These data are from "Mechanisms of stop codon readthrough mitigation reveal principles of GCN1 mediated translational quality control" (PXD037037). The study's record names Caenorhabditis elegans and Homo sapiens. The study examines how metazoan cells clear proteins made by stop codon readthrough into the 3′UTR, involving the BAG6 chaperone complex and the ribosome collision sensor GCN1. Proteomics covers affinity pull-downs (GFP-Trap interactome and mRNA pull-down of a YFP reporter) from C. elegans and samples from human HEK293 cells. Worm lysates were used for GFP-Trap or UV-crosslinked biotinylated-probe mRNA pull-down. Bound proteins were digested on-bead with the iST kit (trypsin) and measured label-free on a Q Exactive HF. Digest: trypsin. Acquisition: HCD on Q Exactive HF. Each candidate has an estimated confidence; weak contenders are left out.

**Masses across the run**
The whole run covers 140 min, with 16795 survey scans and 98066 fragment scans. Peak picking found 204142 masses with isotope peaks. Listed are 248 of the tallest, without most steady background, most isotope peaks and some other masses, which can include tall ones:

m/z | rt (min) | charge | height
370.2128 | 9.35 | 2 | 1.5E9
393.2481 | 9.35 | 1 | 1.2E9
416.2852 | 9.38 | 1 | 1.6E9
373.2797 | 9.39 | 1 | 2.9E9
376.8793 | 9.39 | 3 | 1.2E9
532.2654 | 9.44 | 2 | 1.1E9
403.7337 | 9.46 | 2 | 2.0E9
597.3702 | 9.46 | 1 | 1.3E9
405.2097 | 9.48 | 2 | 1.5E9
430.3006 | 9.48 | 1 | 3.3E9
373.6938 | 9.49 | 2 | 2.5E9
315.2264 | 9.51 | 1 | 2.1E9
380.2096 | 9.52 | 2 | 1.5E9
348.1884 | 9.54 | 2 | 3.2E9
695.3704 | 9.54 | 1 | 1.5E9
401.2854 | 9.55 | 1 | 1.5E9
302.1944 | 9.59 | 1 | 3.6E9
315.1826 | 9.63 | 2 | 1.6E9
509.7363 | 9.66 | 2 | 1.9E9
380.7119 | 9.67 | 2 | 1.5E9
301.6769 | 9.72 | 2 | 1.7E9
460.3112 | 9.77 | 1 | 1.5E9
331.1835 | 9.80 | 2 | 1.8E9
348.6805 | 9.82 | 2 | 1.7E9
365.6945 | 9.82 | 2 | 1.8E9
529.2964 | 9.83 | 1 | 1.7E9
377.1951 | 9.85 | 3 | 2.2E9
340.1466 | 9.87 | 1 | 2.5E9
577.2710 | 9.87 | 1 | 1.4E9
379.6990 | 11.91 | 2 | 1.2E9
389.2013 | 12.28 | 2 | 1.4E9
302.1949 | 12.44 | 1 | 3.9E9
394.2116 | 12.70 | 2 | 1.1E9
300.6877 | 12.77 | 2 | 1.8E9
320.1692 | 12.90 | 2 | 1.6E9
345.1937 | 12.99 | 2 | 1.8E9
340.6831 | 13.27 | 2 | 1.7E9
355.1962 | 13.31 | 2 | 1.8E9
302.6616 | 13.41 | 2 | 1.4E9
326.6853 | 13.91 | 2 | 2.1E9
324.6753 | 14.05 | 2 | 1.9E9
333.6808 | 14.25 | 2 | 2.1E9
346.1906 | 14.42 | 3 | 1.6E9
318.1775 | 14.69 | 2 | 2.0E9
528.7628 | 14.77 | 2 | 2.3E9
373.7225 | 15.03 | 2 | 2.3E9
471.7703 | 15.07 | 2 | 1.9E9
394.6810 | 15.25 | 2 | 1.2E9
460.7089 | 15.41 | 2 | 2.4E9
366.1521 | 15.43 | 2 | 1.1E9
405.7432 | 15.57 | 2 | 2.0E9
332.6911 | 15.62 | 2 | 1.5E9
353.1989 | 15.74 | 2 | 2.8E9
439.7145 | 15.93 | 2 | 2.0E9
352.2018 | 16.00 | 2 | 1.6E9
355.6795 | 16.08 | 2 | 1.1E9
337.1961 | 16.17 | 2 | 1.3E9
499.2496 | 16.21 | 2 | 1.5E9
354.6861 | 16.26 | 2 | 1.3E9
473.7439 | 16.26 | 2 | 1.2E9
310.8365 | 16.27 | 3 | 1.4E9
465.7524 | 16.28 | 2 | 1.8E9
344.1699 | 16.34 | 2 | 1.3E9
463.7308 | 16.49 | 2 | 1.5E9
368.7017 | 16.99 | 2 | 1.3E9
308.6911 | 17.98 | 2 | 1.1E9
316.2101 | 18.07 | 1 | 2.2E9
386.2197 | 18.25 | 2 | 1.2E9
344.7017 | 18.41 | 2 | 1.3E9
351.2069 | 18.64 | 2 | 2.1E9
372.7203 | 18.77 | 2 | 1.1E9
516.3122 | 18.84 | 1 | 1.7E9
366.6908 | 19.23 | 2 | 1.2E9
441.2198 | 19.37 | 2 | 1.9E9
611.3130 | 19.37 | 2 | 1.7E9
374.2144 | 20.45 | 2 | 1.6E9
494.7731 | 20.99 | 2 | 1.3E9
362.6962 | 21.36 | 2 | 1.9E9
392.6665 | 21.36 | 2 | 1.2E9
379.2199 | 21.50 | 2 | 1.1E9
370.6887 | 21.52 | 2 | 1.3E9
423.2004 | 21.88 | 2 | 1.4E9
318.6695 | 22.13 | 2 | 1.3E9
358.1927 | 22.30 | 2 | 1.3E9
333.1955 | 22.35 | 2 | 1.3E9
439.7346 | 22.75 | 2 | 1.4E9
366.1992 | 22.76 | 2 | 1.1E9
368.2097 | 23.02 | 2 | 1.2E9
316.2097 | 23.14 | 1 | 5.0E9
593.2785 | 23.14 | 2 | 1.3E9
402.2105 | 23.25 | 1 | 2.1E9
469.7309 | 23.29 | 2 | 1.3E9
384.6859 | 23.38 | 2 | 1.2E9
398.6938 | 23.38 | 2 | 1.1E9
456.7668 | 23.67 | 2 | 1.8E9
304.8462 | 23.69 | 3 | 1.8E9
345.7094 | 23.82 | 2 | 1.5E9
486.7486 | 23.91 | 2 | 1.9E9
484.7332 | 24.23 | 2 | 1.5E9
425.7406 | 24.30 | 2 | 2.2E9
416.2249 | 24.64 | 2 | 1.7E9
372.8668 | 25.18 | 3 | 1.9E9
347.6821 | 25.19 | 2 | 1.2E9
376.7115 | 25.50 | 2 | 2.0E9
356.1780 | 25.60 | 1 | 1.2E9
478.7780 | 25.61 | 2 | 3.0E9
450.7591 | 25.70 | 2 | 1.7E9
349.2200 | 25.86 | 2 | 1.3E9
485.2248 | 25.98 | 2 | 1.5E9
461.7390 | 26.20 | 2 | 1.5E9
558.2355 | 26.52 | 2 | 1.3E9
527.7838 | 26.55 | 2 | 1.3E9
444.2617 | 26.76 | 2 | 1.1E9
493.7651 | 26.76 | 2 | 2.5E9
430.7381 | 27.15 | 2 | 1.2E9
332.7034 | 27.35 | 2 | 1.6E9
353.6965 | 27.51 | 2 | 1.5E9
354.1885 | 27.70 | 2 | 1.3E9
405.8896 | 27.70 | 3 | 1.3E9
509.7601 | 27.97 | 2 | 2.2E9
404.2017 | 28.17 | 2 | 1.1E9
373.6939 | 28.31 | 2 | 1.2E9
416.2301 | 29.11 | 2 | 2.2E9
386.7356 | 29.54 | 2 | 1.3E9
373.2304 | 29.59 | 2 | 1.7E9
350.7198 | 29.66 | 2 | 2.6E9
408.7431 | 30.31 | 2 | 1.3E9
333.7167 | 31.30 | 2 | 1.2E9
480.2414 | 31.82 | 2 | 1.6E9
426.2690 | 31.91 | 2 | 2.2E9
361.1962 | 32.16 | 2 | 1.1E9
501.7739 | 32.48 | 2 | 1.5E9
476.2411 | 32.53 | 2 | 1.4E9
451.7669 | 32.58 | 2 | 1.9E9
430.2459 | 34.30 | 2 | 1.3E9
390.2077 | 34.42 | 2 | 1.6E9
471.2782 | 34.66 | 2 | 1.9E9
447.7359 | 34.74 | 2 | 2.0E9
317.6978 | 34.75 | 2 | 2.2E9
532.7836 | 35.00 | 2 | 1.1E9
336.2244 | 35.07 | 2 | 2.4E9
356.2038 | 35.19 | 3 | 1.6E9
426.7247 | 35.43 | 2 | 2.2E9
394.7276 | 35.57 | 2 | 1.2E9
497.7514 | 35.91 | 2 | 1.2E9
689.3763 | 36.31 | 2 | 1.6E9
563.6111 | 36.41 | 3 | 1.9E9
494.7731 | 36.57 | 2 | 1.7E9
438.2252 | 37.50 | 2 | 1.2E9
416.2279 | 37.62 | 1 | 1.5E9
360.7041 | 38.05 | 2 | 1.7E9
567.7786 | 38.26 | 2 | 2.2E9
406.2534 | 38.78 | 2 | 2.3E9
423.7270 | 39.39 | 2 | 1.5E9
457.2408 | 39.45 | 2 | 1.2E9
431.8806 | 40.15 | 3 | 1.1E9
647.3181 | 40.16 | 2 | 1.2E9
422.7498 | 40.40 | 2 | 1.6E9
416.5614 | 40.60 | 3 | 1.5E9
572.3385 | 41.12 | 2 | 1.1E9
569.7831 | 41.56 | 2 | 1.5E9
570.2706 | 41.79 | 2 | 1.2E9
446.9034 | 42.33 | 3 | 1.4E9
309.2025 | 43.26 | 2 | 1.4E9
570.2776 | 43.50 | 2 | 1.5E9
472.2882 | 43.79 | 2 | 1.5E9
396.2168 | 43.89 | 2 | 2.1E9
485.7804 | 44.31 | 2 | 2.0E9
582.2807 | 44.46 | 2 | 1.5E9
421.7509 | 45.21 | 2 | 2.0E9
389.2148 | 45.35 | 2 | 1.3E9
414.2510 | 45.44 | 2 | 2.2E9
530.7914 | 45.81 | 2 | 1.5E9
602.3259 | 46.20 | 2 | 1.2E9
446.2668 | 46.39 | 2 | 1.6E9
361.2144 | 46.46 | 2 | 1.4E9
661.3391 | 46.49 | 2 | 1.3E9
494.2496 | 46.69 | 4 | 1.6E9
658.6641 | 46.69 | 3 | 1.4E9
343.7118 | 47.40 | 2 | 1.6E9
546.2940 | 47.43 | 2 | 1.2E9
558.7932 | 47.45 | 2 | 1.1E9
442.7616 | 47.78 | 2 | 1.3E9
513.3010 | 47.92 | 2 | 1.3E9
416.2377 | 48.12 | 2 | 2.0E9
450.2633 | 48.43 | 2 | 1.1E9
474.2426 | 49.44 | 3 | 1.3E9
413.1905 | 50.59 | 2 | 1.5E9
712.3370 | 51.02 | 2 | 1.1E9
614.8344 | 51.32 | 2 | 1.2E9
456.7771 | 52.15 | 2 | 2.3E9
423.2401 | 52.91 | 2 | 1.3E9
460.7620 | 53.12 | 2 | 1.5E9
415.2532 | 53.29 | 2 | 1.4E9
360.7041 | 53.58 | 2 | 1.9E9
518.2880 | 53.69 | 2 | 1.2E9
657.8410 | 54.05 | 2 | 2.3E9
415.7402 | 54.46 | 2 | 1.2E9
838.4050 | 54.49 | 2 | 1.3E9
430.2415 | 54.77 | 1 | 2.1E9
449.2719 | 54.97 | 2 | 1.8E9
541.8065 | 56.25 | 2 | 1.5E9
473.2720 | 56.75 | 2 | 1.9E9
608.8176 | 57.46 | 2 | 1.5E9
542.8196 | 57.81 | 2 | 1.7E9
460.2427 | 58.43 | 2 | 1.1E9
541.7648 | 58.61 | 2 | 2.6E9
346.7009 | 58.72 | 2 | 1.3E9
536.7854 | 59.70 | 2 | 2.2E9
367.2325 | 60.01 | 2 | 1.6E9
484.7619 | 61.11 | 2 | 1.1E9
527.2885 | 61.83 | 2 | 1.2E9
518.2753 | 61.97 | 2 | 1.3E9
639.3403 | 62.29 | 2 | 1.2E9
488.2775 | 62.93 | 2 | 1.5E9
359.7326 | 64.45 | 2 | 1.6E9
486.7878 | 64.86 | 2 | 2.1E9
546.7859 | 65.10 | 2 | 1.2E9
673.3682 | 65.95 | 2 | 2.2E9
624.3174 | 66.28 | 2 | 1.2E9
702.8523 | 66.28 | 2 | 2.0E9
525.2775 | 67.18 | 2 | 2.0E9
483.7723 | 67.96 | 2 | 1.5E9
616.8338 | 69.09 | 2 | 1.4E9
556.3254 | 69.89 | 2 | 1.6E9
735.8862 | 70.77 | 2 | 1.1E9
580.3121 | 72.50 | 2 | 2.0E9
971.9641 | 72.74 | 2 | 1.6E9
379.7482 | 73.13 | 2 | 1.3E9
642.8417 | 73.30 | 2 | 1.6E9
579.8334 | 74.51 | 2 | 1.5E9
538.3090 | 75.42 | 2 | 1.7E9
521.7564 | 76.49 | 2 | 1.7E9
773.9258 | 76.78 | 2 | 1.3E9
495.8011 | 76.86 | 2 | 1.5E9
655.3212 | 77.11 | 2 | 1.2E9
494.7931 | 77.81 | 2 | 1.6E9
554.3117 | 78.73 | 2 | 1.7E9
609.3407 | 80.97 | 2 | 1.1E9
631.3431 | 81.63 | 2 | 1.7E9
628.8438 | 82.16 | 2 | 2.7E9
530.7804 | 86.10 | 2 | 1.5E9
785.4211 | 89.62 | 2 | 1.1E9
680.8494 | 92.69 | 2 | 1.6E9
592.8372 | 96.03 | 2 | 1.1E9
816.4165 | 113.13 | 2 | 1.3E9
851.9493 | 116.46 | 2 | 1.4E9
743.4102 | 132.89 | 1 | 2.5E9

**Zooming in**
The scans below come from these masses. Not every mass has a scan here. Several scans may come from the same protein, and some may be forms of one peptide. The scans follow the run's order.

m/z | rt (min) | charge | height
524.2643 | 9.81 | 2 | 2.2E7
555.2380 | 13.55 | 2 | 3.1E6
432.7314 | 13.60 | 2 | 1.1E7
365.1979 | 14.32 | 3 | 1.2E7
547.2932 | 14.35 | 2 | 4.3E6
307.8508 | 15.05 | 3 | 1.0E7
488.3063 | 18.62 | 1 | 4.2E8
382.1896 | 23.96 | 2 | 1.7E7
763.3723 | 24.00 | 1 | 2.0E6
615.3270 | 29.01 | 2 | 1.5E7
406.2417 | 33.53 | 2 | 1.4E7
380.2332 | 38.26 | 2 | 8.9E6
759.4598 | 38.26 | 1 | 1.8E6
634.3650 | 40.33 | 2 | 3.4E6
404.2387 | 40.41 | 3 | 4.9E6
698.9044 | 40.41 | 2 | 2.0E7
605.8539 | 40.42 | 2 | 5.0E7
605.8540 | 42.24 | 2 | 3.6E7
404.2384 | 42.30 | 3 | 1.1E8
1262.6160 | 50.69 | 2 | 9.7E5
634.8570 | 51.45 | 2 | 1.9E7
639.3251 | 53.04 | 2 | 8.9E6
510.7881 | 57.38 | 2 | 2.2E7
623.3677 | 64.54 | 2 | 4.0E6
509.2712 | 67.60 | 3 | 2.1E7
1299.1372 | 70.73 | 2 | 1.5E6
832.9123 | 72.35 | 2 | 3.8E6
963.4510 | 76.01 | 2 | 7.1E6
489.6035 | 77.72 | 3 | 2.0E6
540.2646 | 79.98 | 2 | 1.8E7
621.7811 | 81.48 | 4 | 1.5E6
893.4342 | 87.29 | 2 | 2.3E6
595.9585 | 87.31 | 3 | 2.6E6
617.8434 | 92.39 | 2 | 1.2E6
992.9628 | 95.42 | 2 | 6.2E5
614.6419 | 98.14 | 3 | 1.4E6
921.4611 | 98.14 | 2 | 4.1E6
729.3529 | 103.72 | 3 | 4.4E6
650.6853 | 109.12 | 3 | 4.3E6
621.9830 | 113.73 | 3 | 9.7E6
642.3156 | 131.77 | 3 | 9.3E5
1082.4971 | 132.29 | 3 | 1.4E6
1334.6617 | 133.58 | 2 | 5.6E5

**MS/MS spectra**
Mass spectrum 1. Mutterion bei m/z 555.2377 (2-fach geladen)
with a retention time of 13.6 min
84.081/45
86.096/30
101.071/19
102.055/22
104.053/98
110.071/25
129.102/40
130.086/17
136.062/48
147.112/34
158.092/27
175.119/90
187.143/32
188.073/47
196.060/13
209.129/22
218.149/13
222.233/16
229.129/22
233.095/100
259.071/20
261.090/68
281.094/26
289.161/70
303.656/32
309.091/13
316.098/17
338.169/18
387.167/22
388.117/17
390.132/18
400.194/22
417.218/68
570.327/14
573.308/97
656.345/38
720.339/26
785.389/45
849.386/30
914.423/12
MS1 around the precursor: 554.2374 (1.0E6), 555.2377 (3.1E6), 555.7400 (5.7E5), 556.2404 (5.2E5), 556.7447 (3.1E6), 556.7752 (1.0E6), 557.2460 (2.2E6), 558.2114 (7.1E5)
Match: MEEM(+15.99)GVQGGR (prob. 99%)
Assigned peaks: 101.07 imm(Q), 102.06 imm(E), 104.05 imm(M), 158.09 y1-17, 175.12 y1, 233.10 a2, 261.09 b2, 289.16 y3, 390.13 b3, 400.19 y4-17, 417.22 y4, 573.31 y6, 656.35 y7-64, 720.34 y7, 785.39 y8-64, 849.39 y8

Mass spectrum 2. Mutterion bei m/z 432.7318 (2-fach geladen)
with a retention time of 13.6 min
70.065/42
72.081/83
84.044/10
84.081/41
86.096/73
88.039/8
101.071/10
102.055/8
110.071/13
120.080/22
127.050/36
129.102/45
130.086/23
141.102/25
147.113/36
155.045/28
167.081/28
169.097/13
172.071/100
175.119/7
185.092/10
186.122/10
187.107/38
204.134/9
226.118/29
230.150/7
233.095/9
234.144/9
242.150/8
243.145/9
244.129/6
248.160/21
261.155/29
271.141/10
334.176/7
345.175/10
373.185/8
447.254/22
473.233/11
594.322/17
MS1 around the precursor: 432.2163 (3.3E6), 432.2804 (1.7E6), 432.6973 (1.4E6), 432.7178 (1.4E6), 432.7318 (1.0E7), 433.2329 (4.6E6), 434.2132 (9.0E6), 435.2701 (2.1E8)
Match: GNVFK(+58.01)NK (prob. 75%)
Assigned peaks: 72.08 imm(V), 84.08 imm(K-17), 120.08 imm(F), 129.10 y1-18, 130.09 y1-17, 147.11 y1, 155.05 b2-17, 172.07 b2, 243.15 a3, 244.13 y2-17, 261.16 y2, 271.14 b3, 334.18 internal-FK(+58.01), 447.25 y3, 594.32 y4

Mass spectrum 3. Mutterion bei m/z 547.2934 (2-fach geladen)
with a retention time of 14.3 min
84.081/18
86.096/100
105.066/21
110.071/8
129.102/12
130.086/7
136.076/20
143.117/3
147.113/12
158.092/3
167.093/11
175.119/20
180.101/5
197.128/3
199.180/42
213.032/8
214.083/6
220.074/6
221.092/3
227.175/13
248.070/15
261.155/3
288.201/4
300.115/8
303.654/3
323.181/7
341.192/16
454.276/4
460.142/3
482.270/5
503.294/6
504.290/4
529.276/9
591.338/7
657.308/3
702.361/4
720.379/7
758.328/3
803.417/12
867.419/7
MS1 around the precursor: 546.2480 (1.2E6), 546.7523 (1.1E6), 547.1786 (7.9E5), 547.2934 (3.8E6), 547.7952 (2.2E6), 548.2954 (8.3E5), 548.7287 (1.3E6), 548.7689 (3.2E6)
Match: ILM(+15.99)EHIH(+57.02)K (prob. 90%)
Assigned peaks: 84.08 imm(K-17), 86.10 imm(L/I), 110.07 imm(H), 129.10 y1-18, 130.09 y1-17, 147.11 y1, 199.18 a2, 227.18 b2, 323.18 y2-18, 341.19 y2, 454.28 y3, 591.34 y4, 702.36 y5-18, 720.38 y5, 803.42 y6-64, 867.42 y6

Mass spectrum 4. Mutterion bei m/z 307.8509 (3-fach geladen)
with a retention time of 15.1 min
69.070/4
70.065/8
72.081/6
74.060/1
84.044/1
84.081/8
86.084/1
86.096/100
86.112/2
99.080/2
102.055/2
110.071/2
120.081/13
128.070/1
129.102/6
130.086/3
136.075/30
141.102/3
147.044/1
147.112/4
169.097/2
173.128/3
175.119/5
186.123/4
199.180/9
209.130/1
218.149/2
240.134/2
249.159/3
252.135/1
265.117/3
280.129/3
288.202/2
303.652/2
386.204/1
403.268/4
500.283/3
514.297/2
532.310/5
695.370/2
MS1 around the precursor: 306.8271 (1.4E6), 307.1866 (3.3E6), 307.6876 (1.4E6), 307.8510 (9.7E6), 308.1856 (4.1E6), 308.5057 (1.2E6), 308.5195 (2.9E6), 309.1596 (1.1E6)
Match: LIYEK(+57.02)AK (prob. 75%)
Assigned peaks: 74.06 y1^2+, 84.04 imm(E-18), 84.08 imm(K-17), 86.10 imm(L/I), 102.06 imm(E), 129.10 y1-18, 130.09 y1-17, 136.08 imm(Y), 147.11 y1, 199.18 a2, 218.15 y2, 386.20 internal-EK(+57.02)A, 403.27 y3, 514.30 y4-18, 532.31 y4, 695.37 y5

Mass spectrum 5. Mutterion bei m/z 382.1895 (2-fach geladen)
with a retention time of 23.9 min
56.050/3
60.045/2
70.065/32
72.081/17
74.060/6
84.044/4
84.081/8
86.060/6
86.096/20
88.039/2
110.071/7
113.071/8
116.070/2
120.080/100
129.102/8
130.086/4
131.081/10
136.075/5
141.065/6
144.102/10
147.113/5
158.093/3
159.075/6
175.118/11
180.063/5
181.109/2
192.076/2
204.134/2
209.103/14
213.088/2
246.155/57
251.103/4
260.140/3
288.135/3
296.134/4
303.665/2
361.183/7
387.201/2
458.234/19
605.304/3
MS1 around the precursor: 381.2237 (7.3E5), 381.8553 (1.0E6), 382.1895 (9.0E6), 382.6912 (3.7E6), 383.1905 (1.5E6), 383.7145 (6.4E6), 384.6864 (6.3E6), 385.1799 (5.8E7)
Match: GTFPDAR (prob. 85%)
Assigned peaks: 70.07 imm(P), 74.06 imm(T), 88.04 imm(D), 120.08 imm(F), 131.08 a2, 141.07 b2-18, 158.09 y1-17, 159.08 b2, 175.12 y1, 213.09 internal-PD, 246.16 y2, 288.14 b3-18, 361.18 y3, 458.23 y4, 605.30 y5

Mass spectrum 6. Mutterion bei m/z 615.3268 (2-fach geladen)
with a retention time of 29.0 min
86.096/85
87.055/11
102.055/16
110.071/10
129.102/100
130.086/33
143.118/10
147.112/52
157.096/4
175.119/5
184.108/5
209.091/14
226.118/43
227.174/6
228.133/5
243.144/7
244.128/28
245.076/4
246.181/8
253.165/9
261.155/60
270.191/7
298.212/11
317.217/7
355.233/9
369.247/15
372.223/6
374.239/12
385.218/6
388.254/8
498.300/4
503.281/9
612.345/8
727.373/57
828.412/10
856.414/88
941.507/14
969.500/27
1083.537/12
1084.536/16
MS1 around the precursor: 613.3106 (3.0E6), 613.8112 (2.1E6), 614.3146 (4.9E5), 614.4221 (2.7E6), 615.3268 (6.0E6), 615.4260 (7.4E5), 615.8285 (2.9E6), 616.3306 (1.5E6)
Match: IRDLNDEINK (prob. 99%)
Assigned peaks: 86.10 imm(L/I), 87.06 imm(N), 102.06 imm(E), 129.10 y1-18, 130.09 y1-17, 147.11 y1, 228.13 internal-LN, 243.14 y2-18, 244.13 y2-17, 245.08 internal-DE, 253.17 b2-17, 261.16 y2, 270.19 b2, 374.24 y3, 385.22 b3, 498.30 b4, 503.28 y4, 612.35 b5, 727.37 b6, 828.41 y7-17, 856.41 b7, 941.51 a8, 969.50 b8, 1083.54 b9

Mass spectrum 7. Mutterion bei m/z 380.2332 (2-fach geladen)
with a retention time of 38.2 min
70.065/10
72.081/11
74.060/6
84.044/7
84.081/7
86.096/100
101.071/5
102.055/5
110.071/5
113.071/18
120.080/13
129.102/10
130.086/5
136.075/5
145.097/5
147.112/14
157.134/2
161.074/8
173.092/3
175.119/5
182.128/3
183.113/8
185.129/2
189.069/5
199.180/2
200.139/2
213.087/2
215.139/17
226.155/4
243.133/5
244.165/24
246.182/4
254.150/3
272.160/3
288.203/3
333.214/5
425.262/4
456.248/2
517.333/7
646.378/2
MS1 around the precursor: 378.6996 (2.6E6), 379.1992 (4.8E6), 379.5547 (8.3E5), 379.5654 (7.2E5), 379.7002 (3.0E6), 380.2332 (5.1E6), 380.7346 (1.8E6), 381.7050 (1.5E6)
Match: LEALSVK (prob. 98%)
Assigned peaks: 72.08 imm(V), 84.04 imm(E-18), 84.08 imm(K-17), 86.10 imm(L/I), 102.06 imm(E), 129.10 y1-18, 130.09 y1-17, 147.11 y1, 157.13 internal-AL-28, 185.13 internal-AL, 215.14 a2, 243.13 b2, 246.18 y2, 254.15 internal-ALS-18, 272.16 internal-ALS, 333.21 y3, 517.33 y5, 646.38 y6

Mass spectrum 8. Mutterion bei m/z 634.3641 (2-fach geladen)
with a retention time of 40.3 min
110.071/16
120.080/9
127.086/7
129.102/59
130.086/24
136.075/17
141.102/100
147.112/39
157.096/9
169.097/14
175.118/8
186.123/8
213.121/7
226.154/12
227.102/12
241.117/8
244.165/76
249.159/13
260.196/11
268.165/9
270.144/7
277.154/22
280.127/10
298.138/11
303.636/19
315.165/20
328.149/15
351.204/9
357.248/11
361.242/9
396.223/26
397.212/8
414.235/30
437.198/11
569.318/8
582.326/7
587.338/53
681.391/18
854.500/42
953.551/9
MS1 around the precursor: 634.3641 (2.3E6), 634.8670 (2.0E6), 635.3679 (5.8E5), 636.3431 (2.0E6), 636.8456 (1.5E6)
Match: K(+57.02)EVPAVPETLK (prob. 70%)
Assigned peaks: 129.10 y1-18, 130.09 y1-17, 147.11 y1, 260.20 y2, 268.17 internal-VPA, 298.14 b2-17, 315.17 b2, 328.15 internal-PET, 361.24 y3, 396.22 b3-18, 397.21 b3-17, 414.24 b3, 582.33 b5, 587.34 y5, 681.39 b6, 854.50 y8, 953.55 y9

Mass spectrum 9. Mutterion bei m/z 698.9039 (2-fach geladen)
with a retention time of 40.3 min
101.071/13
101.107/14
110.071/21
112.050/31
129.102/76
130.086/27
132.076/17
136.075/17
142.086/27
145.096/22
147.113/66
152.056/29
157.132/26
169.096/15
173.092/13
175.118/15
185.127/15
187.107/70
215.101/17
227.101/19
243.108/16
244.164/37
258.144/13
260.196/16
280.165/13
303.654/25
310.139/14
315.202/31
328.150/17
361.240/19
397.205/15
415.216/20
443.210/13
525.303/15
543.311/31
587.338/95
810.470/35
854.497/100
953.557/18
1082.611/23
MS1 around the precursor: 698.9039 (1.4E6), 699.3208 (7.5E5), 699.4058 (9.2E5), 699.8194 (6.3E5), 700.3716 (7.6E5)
Match: K(+58.01)KEVPAVPETLK (prob. 65%); or KK(+58.01)EVPAVPETLK (prob. 10%)
Assigned peaks for the first candidate: 101.11 imm(K), 129.10 y1-18, 130.09 y1-17, 147.11 y1, 169.10 internal-PA, 227.10 internal-PE, 258.14 internal-KE, 260.20 y2, 310.14 internal-PET-18, 315.20 b2, 328.15 internal-PET, 361.24 y3, 397.21 internal-EVPA, 525.30 b4-18, 543.31 b4, 587.34 y5, 810.47 b7, 854.50 y8, 953.56 y9, 1082.61 y10

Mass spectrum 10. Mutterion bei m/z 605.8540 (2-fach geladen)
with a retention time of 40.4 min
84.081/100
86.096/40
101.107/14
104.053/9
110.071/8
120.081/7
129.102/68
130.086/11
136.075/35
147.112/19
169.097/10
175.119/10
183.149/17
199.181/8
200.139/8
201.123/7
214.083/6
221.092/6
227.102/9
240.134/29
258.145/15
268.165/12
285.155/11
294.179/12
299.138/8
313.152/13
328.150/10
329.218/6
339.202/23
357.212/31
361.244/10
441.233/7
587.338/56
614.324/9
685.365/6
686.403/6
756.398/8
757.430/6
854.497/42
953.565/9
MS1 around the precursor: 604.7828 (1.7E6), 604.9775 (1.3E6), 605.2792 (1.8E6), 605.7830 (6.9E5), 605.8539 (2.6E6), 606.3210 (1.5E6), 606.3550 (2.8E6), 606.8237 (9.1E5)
Match: KEVPAVPETLK (prob. 99%)
Assigned peaks: 84.08 imm(K-17), 86.10 imm(L/I), 101.11 a1, 129.10 y1-18, 130.09 y1-17, 147.11 y1, 169.10 internal-PA, 227.10 internal-PE, 240.13 b2-18, 258.15 b2, 268.17 internal-VPA, 328.15 internal-PET, 329.22 a3, 339.20 b3-18, 357.21 b3, 361.24 y3, 441.23 internal-PETL, 587.34 y5, 686.40 y6, 854.50 y8, 953.57 y9

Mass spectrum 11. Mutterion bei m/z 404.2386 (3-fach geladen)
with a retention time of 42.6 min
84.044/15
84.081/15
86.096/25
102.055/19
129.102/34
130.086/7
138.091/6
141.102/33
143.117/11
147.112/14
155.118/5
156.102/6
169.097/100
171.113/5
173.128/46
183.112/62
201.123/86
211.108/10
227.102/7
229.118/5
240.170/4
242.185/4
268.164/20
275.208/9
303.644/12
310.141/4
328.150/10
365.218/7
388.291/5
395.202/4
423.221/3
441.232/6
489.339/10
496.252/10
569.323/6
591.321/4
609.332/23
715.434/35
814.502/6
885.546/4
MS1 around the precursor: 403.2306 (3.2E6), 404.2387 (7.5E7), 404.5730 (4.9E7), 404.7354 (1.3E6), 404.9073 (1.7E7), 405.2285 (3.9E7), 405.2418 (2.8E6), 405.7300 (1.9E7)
Match: EVPAVPETLKK (prob. 99%)
Assigned peaks: 84.04 imm(E-18), 84.08 imm(K-17), 86.10 imm(L/I), 102.06 a1, 129.10 y1-18, 130.09 y1-17, 147.11 y1, 201.12 a2, 211.11 b2-18, 229.12 b2, 268.16 internal-VPA, 275.21 y2, 310.14 internal-PET-18, 328.15 internal-PET, 365.22 internal-PAVP, 388.29 y3, 441.23 internal-PETL, 489.34 y4, 715.43 y6, 814.50 y7, 885.55 y8

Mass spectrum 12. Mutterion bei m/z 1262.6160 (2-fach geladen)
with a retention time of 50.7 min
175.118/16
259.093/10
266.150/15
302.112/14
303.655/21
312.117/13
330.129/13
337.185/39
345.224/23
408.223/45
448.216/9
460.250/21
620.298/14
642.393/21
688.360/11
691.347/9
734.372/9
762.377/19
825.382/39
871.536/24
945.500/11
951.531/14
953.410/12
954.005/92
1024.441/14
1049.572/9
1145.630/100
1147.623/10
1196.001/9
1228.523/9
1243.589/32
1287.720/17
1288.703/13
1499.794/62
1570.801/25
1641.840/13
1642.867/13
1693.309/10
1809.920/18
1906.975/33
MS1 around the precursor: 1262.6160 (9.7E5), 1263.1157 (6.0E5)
Match: EEAASEPPAAAPDAAPPPPDRPIEK isolated at M+1 (prob. 90%)
Assigned peaks: 259.09 b2, 266.15 internal-PPA, 312.12 b3-18, 330.13 b3, 337.19 internal-PPAA, 408.22 internal-PPAAA, 642.39 y5, 945.50 y19-17^2+, 951.53 y8, 953.41 b10, 954.01 y19^2+, 1024.44 b11, 1145.63 y10, 1287.72 y12, 1499.79 y14, 1570.80 y15, 1641.84 y16, 1809.92 y18, 1906.98 y19

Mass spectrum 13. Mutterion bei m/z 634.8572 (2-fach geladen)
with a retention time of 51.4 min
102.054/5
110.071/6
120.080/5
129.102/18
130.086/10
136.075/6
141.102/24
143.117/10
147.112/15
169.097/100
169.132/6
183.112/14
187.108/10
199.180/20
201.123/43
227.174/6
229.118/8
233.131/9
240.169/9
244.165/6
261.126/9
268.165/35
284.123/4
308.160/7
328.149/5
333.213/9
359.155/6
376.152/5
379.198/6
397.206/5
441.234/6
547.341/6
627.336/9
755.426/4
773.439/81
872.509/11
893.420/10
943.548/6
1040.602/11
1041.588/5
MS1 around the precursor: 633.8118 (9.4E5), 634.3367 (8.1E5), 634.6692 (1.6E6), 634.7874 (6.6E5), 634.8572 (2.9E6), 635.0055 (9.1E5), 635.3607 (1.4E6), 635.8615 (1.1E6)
Against scan 11, this peptide measures about 58.01 Da heavier. Shared peaks include scan 11's b2 and y1. Moved by the same mass: that scan's y2 to 333.21, y4 to 547.34, y6 to 773.44, y7 to 872.51, y8 to 943.55.
Match: EVPAVPETLK(+58.01)K (prob. 75%)
Assigned peaks: 102.05 a1, 129.10 y1-18, 130.09 y1-17, 147.11 y1, 201.12 a2, 229.12 b2, 268.17 internal-VPA, 308.16 b3-18, 328.15 internal-PET, 333.21 y2, 379.20 b4-18, 397.21 b4, 441.23 internal-PETL, 547.34 y4, 627.34 internal-PETLK(+58.01), 755.43 y6-18, 773.44 y6, 872.51 y7, 943.55 y8, 1040.60 y9

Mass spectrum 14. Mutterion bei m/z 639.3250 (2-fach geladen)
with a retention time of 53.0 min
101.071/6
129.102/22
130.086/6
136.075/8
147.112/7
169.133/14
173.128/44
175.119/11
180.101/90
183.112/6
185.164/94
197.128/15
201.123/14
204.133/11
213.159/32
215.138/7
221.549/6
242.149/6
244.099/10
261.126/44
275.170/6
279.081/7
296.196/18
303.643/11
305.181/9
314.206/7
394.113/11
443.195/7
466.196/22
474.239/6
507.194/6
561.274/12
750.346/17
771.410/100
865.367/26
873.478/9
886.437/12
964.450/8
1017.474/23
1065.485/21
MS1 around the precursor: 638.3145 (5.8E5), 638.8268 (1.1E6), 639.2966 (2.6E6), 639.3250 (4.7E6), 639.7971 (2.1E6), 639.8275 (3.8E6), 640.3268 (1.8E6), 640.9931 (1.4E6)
Match: VITVDGN(+0.98)IC(+57.02)TGK (prob. 90%)
Assigned peaks: 129.10 y1-18, 130.09 y1-17, 147.11 y1, 185.16 a2, 204.13 y2, 213.16 b2, 296.20 b3-18, 305.18 y3, 314.21 b3, 750.35 y7, 865.37 y8, 1065.49 y10

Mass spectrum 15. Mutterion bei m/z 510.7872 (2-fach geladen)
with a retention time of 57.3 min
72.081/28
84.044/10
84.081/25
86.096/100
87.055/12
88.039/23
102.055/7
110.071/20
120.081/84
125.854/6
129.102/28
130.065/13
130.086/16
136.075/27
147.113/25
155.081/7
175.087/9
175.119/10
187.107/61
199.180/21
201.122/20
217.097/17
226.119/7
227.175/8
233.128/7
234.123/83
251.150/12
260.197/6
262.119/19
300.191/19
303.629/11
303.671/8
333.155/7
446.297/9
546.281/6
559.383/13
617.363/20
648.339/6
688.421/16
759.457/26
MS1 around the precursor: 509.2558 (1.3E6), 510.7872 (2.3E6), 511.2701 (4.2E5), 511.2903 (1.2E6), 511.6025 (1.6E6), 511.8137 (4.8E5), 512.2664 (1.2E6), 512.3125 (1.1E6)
Match: NFAELK(+58.01)IK (prob. 75%)
Assigned peaks: 84.04 imm(E-18), 84.08 imm(K-17), 86.10 imm(L/I), 87.06 a1, 102.06 imm(E), 120.08 imm(F), 129.10 y1-18, 130.09 y1-17, 147.11 y1, 234.12 a2, 260.20 y2, 262.12 b2, 300.19 internal-LK(+58.01), 333.16 b3, 446.30 y3, 559.38 y4, 688.42 y5, 759.46 y6

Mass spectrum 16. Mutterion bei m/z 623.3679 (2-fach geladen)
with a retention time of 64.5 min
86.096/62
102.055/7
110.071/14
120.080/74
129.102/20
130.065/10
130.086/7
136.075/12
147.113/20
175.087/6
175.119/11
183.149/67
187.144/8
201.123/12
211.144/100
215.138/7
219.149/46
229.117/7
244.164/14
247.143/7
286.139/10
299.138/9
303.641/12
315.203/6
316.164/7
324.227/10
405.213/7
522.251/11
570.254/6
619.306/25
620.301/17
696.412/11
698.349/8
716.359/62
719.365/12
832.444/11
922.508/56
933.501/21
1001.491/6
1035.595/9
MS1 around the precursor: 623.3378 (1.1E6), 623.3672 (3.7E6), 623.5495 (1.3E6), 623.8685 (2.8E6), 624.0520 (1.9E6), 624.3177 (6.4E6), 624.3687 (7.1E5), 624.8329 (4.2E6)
Match: PLLPEAHSLIR (prob. 50%)
Assigned peaks: 86.10 imm(L/I), 102.06 imm(E), 110.07 imm(H), 175.12 y1, 183.15 a2, 201.12 internal-SL, 211.14 b2, 324.23 b3, 696.41 y6, 922.51 y8, 1035.60 y9

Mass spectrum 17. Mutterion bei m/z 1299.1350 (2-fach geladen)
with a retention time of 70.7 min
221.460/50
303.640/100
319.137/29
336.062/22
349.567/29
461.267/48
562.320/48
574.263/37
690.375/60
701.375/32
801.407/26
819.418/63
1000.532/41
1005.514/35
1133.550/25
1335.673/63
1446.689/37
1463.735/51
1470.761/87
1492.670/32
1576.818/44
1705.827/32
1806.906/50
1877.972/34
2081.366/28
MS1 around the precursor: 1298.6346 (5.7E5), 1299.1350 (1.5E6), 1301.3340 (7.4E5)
Match: NGFSSVQATQ(+0.98)LQTTQSVEGATGSAVK (prob. 50%); or NGFSSVQATQLQTTQSVEGATGSAVK isolated at M+1 (prob. 30%); or NGFSSVQ(+0.98)ATQLQTTQSVEGATGSAVK (prob. 5%)
Assigned peaks for the first candidate: 319.14 b3, 461.27 y5, 562.32 y6, 574.26 b6-18, 690.38 y8, 801.41 y9-18, 819.42 y9, 1005.51 y11, 1335.67 y14, 1446.69 b14-18, 1463.74 y15, 1576.82 y16, 1705.83 y17, 1806.91 y18, 1877.97 y19

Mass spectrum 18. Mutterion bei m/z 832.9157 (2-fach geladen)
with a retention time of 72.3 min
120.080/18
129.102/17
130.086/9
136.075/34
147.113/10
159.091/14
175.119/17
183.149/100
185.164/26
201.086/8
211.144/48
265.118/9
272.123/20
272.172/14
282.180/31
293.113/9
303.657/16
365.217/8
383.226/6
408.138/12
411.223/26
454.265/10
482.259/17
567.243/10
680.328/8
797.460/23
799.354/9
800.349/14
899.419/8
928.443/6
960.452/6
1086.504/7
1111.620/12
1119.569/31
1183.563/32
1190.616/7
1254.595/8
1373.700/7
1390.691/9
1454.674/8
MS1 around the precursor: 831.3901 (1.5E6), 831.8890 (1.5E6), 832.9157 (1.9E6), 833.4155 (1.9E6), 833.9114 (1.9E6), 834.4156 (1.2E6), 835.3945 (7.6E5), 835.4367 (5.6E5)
Match: PIAEAPSAFTLGSEM(+15.99)K (prob. 99%)
Assigned peaks: 120.08 imm(F), 129.10 y1-18, 130.09 y1-17, 147.11 y1, 183.15 a2, 201.09 internal-AE, 211.14 b2, 272.12 internal-AEA, 282.18 b3, 383.23 a4, 411.22 b4, 454.27 a5, 482.26 b5, 567.24 y5, 680.33 y6, 928.44 y8, 1086.50 y10, 1119.57 y11-64, 1183.56 y11, 1254.60 y12, 1454.67 y14

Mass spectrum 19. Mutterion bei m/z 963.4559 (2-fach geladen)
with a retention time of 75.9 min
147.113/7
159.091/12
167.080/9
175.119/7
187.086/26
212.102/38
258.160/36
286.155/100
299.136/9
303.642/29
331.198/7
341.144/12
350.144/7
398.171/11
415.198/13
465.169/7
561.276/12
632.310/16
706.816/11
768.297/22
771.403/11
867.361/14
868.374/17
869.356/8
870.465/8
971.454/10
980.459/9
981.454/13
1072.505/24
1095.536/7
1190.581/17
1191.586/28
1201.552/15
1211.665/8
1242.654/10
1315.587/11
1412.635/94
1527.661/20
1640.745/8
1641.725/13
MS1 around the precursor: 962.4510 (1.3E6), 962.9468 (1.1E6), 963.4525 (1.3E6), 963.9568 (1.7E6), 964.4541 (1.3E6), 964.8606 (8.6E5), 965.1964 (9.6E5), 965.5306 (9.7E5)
Match: VWLDPNETN(-17.03)EIANANSR (prob. 70%)
Assigned peaks: 159.09 imm(W), 175.12 y1, 212.10 internal-PN, 258.16 a2, 286.16 b2, 341.14 internal-PNE, 415.20 internal-WLD, 561.28 y5, 632.31 y6, 706.82 y13^2+, 971.45 y9, 1072.51 y10, 1201.55 y11, 1315.59 y12, 1412.64 y13, 1527.66 y14, 1640.75 y15

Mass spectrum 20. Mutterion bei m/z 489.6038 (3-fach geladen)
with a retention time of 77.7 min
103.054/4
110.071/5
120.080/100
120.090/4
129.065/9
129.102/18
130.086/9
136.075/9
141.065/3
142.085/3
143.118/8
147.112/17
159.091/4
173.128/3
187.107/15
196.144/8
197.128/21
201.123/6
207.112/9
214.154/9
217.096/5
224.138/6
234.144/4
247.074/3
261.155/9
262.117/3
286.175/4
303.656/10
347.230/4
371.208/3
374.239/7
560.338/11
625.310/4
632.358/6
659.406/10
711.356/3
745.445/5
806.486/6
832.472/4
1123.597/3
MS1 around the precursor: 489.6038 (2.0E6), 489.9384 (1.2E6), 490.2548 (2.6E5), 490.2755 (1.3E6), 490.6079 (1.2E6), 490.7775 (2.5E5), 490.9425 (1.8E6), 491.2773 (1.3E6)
Match: QIFNGTFVK(+58.01)LNK (prob. 75%)
Assigned peaks: 120.08 imm(F), 129.10 y1-18, 130.09 y1-17, 147.11 y1, 214.15 a2, 224.14 b2-18, 261.16 y2, 262.12 internal-FN, 286.18 internal-VK(+58.01), 371.21 b3-18, 374.24 y3, 560.34 y4, 659.41 y5

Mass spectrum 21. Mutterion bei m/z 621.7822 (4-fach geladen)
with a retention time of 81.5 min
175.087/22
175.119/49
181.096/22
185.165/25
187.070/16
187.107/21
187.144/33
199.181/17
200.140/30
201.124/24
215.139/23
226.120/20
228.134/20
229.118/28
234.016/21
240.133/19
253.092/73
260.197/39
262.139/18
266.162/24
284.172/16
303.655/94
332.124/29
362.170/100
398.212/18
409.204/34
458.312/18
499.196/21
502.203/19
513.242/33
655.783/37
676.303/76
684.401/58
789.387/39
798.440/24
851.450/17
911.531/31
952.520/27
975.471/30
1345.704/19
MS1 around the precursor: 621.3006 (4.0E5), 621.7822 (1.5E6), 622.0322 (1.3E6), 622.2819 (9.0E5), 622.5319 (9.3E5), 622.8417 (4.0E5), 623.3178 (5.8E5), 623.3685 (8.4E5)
Match: DHM(+15.99)VTMHDVLDAQWLYDNHK (prob. 85%); or DHMVTM(+15.99)HDVLDAQWLYDNHK (prob. 5%)
Assigned peaks for the first candidate: 253.09 b2, 266.16 y2-18, 284.17 y2, 398.21 y3, 499.20 b4, 513.24 y4, 655.78 b11^2+, 676.30 y5, 789.39 y6, 975.47 y7

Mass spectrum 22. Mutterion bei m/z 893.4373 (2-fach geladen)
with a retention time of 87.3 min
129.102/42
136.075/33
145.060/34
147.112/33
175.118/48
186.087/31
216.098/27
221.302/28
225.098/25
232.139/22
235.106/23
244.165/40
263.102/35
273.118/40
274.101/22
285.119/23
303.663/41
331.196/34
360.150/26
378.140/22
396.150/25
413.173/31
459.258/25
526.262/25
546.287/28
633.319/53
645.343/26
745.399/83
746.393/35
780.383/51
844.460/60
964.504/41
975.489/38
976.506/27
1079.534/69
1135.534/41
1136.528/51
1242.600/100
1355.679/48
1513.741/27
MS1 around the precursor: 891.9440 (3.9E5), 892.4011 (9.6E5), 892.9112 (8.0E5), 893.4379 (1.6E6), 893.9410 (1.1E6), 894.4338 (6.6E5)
Match: SGQSALYDALFSSQSPK (prob. 99%)
Assigned peaks: 129.10 y1-18, 136.08 imm(Y), 145.06 b2, 147.11 y1, 186.09 internal-GQ, 216.10 internal-QS, 235.11 internal-FS, 244.17 y2, 273.12 b3, 331.20 y3, 360.15 b4, 413.17 b5-18, 459.26 y4, 526.26 b6-18, 546.29 y5, 633.32 y6, 780.38 y7, 964.50 y9, 1079.53 y10, 1135.53 b11-18, 1136.53 b11-17, 1242.60 y11, 1355.68 y12, 1513.74 y14

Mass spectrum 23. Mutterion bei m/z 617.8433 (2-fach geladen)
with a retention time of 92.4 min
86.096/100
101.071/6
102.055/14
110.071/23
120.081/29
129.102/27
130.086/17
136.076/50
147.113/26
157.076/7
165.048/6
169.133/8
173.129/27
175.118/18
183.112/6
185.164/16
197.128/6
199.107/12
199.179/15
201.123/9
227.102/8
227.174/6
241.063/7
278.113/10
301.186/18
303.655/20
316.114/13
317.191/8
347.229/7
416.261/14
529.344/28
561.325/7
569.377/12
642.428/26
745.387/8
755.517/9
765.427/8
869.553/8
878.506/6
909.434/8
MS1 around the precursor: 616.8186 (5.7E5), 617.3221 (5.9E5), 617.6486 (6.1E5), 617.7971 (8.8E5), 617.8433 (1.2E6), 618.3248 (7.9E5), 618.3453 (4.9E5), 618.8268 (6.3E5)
Match: DSYNLLLVAAR (prob. 99%)
Assigned peaks: 86.10 imm(L/I), 136.08 imm(Y), 175.12 y1, 199.18 internal-LL-28, 227.17 internal-LL, 278.11 internal-YN, 317.19 y3, 416.26 y4, 529.34 y5, 642.43 y6, 755.52 y7, 869.55 y8

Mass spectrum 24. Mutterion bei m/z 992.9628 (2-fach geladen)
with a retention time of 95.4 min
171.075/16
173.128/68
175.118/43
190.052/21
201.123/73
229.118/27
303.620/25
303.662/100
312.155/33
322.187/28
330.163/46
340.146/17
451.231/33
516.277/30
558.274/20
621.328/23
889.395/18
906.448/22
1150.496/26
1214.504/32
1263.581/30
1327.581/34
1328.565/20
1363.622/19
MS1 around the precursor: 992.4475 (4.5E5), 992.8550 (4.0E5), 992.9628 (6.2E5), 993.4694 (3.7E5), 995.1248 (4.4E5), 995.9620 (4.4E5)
Match: SLEVEVLEDDM(+15.99)SAVEFR isolated at M+1 (prob. 99%)
Assigned peaks: 173.13 a2, 175.12 y1, 201.12 b2, 229.12 internal-EV, 312.16 b3-18, 322.19 y2, 330.16 b3, 451.23 y3, 558.27 b5, 621.33 y5, 1150.50 y10-64, 1214.50 y10, 1263.58 y11-64, 1327.58 y11

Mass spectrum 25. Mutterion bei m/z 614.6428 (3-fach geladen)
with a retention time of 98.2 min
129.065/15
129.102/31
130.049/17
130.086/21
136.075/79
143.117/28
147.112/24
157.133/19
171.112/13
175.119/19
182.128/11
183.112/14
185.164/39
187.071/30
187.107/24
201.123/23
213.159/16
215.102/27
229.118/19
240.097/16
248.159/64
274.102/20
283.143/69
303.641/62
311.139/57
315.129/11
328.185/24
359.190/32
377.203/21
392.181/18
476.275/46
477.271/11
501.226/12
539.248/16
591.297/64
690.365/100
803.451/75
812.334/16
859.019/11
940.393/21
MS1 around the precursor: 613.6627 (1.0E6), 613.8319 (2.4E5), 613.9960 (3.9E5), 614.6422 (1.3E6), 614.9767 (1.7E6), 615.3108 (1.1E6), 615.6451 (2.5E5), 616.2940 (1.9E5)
Match: FYLDSGEQVLVDVETK (prob. 99%)
Assigned peaks: 129.10 y1-18, 130.09 y1-17, 136.08 imm(Y), 147.11 y1, 185.16 internal-VL-28, 187.07 internal-GE, 187.11 internal-VD-28, 201.12 internal-LD-28, 213.16 internal-VL, 215.10 internal-VD, 229.12 internal-LD, 248.16 y2, 274.10 internal-SGE, 283.14 a2, 311.14 b2, 315.13 internal-GEQ, 328.19 internal-LVD, 359.19 y3-18, 377.20 y3, 392.18 internal-YLD, 476.28 y4, 539.25 b4, 591.30 y5, 690.37 y6, 803.45 y7, 812.33 b7, 940.39 b8

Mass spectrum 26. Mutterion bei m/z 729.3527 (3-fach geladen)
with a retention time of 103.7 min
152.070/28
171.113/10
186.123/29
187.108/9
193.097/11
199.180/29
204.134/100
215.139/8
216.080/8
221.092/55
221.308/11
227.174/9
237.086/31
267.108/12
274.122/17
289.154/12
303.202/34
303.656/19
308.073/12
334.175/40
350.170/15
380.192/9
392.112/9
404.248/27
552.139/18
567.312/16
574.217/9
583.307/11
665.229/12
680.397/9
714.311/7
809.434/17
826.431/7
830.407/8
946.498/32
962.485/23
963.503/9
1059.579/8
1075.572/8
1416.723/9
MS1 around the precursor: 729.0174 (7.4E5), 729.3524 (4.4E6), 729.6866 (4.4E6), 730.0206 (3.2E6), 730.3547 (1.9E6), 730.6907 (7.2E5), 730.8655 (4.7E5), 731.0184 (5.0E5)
Match: YGIIC(+57.02)M(+15.99)EDLIH(+15.99)EIYTVGK (prob. 40%)
Assigned peaks: 171.11 internal-GI, 186.12 y2-18, 187.11 y2-17, 193.10 a2, 199.18 internal-II-28, 204.13 y2, 221.09 b2, 227.17 internal-II, 274.12 internal-IC(+57.02), 303.20 y3, 308.07 internal-C(+57.02)M(+15.99), 334.18 b3, 392.11 internal-M(+15.99)ED, 404.25 y4, 552.14 internal-C(+57.02)M(+15.99)ED, 567.31 y5, 680.40 y6, 809.43 y7, 962.49 y8, 1075.57 y9

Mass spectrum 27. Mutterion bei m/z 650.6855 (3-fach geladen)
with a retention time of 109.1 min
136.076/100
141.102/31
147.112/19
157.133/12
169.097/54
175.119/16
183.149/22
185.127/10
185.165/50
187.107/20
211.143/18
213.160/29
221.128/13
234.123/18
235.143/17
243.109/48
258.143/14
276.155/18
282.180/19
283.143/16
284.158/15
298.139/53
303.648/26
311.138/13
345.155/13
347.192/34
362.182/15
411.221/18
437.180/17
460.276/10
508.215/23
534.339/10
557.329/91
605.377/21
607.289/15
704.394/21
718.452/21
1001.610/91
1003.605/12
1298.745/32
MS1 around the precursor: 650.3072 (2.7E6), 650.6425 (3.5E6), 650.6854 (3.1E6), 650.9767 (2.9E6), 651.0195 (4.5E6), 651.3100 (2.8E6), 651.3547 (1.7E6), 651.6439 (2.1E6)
Match: AGNFYVPAEPK(+58.01)LAFVIR (prob. 40%)
Assigned peaks: 136.08 imm(Y), 175.12 y1, 243.11 b3, 298.14 internal-PAE, 534.34 y4, 605.38 y5, 718.45 y6, 1001.61 y8, 1298.75 y11

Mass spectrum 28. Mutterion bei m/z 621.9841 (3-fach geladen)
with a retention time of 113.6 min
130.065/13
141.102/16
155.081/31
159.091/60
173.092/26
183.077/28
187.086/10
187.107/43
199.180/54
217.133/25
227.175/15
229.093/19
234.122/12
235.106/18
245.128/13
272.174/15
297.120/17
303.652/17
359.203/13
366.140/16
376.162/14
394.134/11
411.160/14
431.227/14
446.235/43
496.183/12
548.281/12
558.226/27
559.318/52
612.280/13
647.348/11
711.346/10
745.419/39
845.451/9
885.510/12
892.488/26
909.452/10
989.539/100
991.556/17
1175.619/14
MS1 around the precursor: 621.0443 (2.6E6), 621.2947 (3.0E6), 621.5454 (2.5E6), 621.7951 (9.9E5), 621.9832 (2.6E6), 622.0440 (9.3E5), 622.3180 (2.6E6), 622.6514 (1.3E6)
Match: EANNFLWPFK(+58.01)LSSPR (prob. 75%)
Assigned peaks: 159.09 imm(W), 173.09 a2, 183.08 b2-18, 217.13 internal-PF-28, 229.09 internal-NN, 245.13 internal-PF, 272.17 y2, 297.12 b3-18, 359.20 y3, 376.16 internal-NNF, 411.16 b4-18, 431.23 internal-PFK(+58.01), 446.24 y4, 558.23 b5-18, 559.32 y5, 745.42 y6, 892.49 y7, 989.54 y8, 1175.62 y9

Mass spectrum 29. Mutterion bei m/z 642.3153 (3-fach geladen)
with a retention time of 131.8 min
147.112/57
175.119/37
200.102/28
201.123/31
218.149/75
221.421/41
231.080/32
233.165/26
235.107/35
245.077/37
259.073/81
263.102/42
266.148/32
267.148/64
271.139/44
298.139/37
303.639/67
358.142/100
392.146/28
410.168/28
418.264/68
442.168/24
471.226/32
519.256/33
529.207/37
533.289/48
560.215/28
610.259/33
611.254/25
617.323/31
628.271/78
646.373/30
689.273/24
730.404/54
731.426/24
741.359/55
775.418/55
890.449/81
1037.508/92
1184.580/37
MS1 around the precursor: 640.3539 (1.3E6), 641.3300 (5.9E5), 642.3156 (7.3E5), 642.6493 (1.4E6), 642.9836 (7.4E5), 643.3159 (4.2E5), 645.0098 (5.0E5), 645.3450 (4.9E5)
Match: unknown

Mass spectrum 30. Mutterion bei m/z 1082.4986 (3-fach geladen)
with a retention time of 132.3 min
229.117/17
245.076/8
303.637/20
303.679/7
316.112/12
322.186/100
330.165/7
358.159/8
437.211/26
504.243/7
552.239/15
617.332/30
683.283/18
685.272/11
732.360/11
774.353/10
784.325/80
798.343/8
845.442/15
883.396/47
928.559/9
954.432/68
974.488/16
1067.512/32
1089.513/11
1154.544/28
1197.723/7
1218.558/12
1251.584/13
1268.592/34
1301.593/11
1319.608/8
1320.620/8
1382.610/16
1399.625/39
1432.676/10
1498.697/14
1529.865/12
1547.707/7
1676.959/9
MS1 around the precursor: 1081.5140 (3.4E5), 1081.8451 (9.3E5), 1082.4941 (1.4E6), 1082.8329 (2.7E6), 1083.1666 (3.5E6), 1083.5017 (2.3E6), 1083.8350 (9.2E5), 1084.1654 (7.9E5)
Match: KM(+15.99)DLIDLEDETIDAEVMNSLAVTMDDFR (prob. 99%)
Assigned peaks: 229.12 internal-DL, 245.08 internal-ED, 316.11 internal-DAE, 322.19 y2, 330.17 internal-TID, 358.16 internal-DLE, 437.21 y3, 504.24 b4, 552.24 y4, 617.33 b5, 683.28 y5, 732.36 b6, 774.35 b13^2+, 784.33 y6, 845.44 b7, 883.40 y7, 954.43 y8, 974.49 b8, 1067.51 y9, 1089.51 b9, 1154.54 y10, 1218.56 b10, 1251.58 y11-17, 1268.59 y11, 1301.59 b11-18, 1319.61 b11, 1320.62 b11 13C, 1382.61 y12-17, 1399.63 y12, 1432.68 b12, 1498.70 y13, 1547.71 b13

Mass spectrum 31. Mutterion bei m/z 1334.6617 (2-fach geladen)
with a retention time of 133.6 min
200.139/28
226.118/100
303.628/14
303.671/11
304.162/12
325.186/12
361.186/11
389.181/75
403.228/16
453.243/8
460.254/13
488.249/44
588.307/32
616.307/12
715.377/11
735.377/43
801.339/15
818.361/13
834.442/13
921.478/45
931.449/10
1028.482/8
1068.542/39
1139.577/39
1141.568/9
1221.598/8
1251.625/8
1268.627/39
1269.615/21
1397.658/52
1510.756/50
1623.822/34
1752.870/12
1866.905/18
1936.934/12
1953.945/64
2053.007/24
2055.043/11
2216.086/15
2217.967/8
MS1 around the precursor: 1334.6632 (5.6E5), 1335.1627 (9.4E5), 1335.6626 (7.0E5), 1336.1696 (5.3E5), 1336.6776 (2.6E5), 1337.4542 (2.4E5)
Match: NLPQYVSNELLEEAFSVFGQVER (prob. 99%)
Assigned peaks: 200.14 a2, 226.12 internal-PQ, 304.16 y2, 325.19 b3, 389.18 internal-PQY, 403.23 y3, 453.24 b4, 488.25 internal-PQYV, 588.31 y5, 616.31 b5, 715.38 b6, 735.38 y6, 834.44 y7, 921.48 y8, 1028.48 b9-17, 1068.54 y9, 1139.58 y10, 1268.63 y11, 1397.66 y12, 1510.76 y13, 1623.82 y14, 1752.87 y15, 1866.91 y16, 1936.93 y17-17, 1953.95 y17, 2053.01 y18, 2216.09 y19

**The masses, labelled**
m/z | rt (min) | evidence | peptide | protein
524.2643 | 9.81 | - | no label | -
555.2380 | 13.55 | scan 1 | MEEM(+15.99)GVQGGR | CASC3
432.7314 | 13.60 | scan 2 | GNVFK(+58.01)NK (uncertain) | RPL19, if the peptide is right
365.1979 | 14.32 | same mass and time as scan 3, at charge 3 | ILM(+15.99)EHIH(+57.02)K | RPL19
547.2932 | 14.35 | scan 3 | ILM(+15.99)EHIH(+57.02)K | RPL19
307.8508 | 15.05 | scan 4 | LIYEK(+57.02)AK (uncertain) | RPL7, if the peptide is right
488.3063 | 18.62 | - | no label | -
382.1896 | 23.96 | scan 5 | GTFPDAR | NONO
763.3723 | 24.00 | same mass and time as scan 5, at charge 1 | GTFPDAR | NONO
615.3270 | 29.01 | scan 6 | IRDLNDEINK | ISY1
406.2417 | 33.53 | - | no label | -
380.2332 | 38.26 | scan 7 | LEALSVK | RANBP1 (or a close relative)
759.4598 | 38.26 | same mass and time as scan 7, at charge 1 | LEALSVK | RANBP1 (or a close relative)
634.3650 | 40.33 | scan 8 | K(+57.02)EVPAVPETLK (uncertain) | RPL7, if the peptide is right
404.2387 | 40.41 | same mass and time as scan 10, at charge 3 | KEVPAVPETLK | RPL7
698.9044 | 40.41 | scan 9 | K(+58.01)KEVPAVPETLK (uncertain) | RPL7, if the peptide is right
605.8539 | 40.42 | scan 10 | KEVPAVPETLK | RPL7
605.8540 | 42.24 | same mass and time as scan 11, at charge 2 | EVPAVPETLKK | RPL7
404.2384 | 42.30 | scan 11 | EVPAVPETLKK | RPL7
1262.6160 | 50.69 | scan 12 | EEAASEPPAAAPDAAPPPPDRPIEK isolated at M+1 | CASC3
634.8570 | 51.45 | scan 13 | EVPAVPETLK(+58.01)K (uncertain) | RPL7, if the peptide is right
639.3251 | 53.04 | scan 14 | VITVDGN(+0.98)IC(+57.02)TGK | NDUFA10
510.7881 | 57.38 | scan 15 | NFAELK(+58.01)IK (uncertain) | RPL7, if the peptide is right
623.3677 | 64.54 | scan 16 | PLLPEAHSLIR (uncertain) | GEMIN2, if the peptide is right
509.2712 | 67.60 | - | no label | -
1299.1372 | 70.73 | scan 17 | NGFSSVQATQ(+0.98)LQTTQSVEGATGSAVK (modification uncertain) | UBAP2L
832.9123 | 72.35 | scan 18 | PIAEAPSAFTLGSEM(+15.99)K | RANBP2
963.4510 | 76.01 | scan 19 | VWLDPNETN(-17.03)EIANANSR (uncertain) | RPL19, if the peptide is right
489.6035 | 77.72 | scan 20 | QIFNGTFVK(+58.01)LNK (uncertain) | RPL7, if the peptide is right
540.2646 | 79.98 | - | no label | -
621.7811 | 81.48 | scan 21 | DHM(+15.99)VTMHDVLDAQWLYDNHK (site uncertain) | DKC1
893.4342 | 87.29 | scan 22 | SGQSALYDALFSSQSPK | RANBP2 (or a close relative)
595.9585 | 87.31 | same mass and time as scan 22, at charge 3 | SGQSALYDALFSSQSPK | RANBP2 (or a close relative)
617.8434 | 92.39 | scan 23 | DSYNLLLVAAR | PTCD1
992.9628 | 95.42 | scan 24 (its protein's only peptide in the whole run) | SLEVEVLEDDM(+15.99)SAVEFR isolated at M+1 | NOMO1 (rests on one peptide)
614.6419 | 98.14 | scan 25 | FYLDSGEQVLVDVETK | MRPS25
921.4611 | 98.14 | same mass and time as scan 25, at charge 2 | FYLDSGEQVLVDVETK | MRPS25
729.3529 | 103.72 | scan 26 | YGIIC(+57.02)M(+15.99)EDLIH(+15.99)EIYTVGK (only a guess) | RPL7, if the peptide is right
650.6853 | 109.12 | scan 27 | AGNFYVPAEPK(+58.01)LAFVIR (only a guess) | RPL7, if the peptide is right
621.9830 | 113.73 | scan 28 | EANNFLWPFK(+58.01)LSSPR (uncertain) | RPL7, if the peptide is right
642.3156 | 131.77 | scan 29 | no label | -
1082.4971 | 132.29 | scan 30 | KM(+15.99)DLIDLEDETIDAEVMNSLAVTMDDFR | VCP
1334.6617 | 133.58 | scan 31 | NLPQYVSNELLEEAFSVFGQVER | NONO

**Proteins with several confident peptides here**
- Scans 1 and 12: 2 peptides of Protein CASC3 (CASC3, O15234, Homo sapiens). These scans cover residues 377-401 and 509-518 of its 703 residues.
- Scans 5 and 31: 2 peptides of Non-POU domain-containing octamer-binding protein (NONO, Q15233, Homo sapiens). These scans cover residues 154-176 and 372-378 of its 471 residues.
- Scans 10 and 11: 2 peptides of Large ribosomal subunit protein uL30 (RPL7, P18124, Homo sapiens). These scans cover residues 9-20 of its 248 residues. Scans 4, 8, 9, 13, 15, 20, 26, 27 and 28 may belong here too.
- Scans 18 and 22: 2 peptides of E3 SUMO-protein ligase RanBP2 (RANBP2, P49792, Homo sapiens). These scans cover residues 380-396 and 1813-1828 of its 3224 residues. 1 of the peptides could also come from a close relative.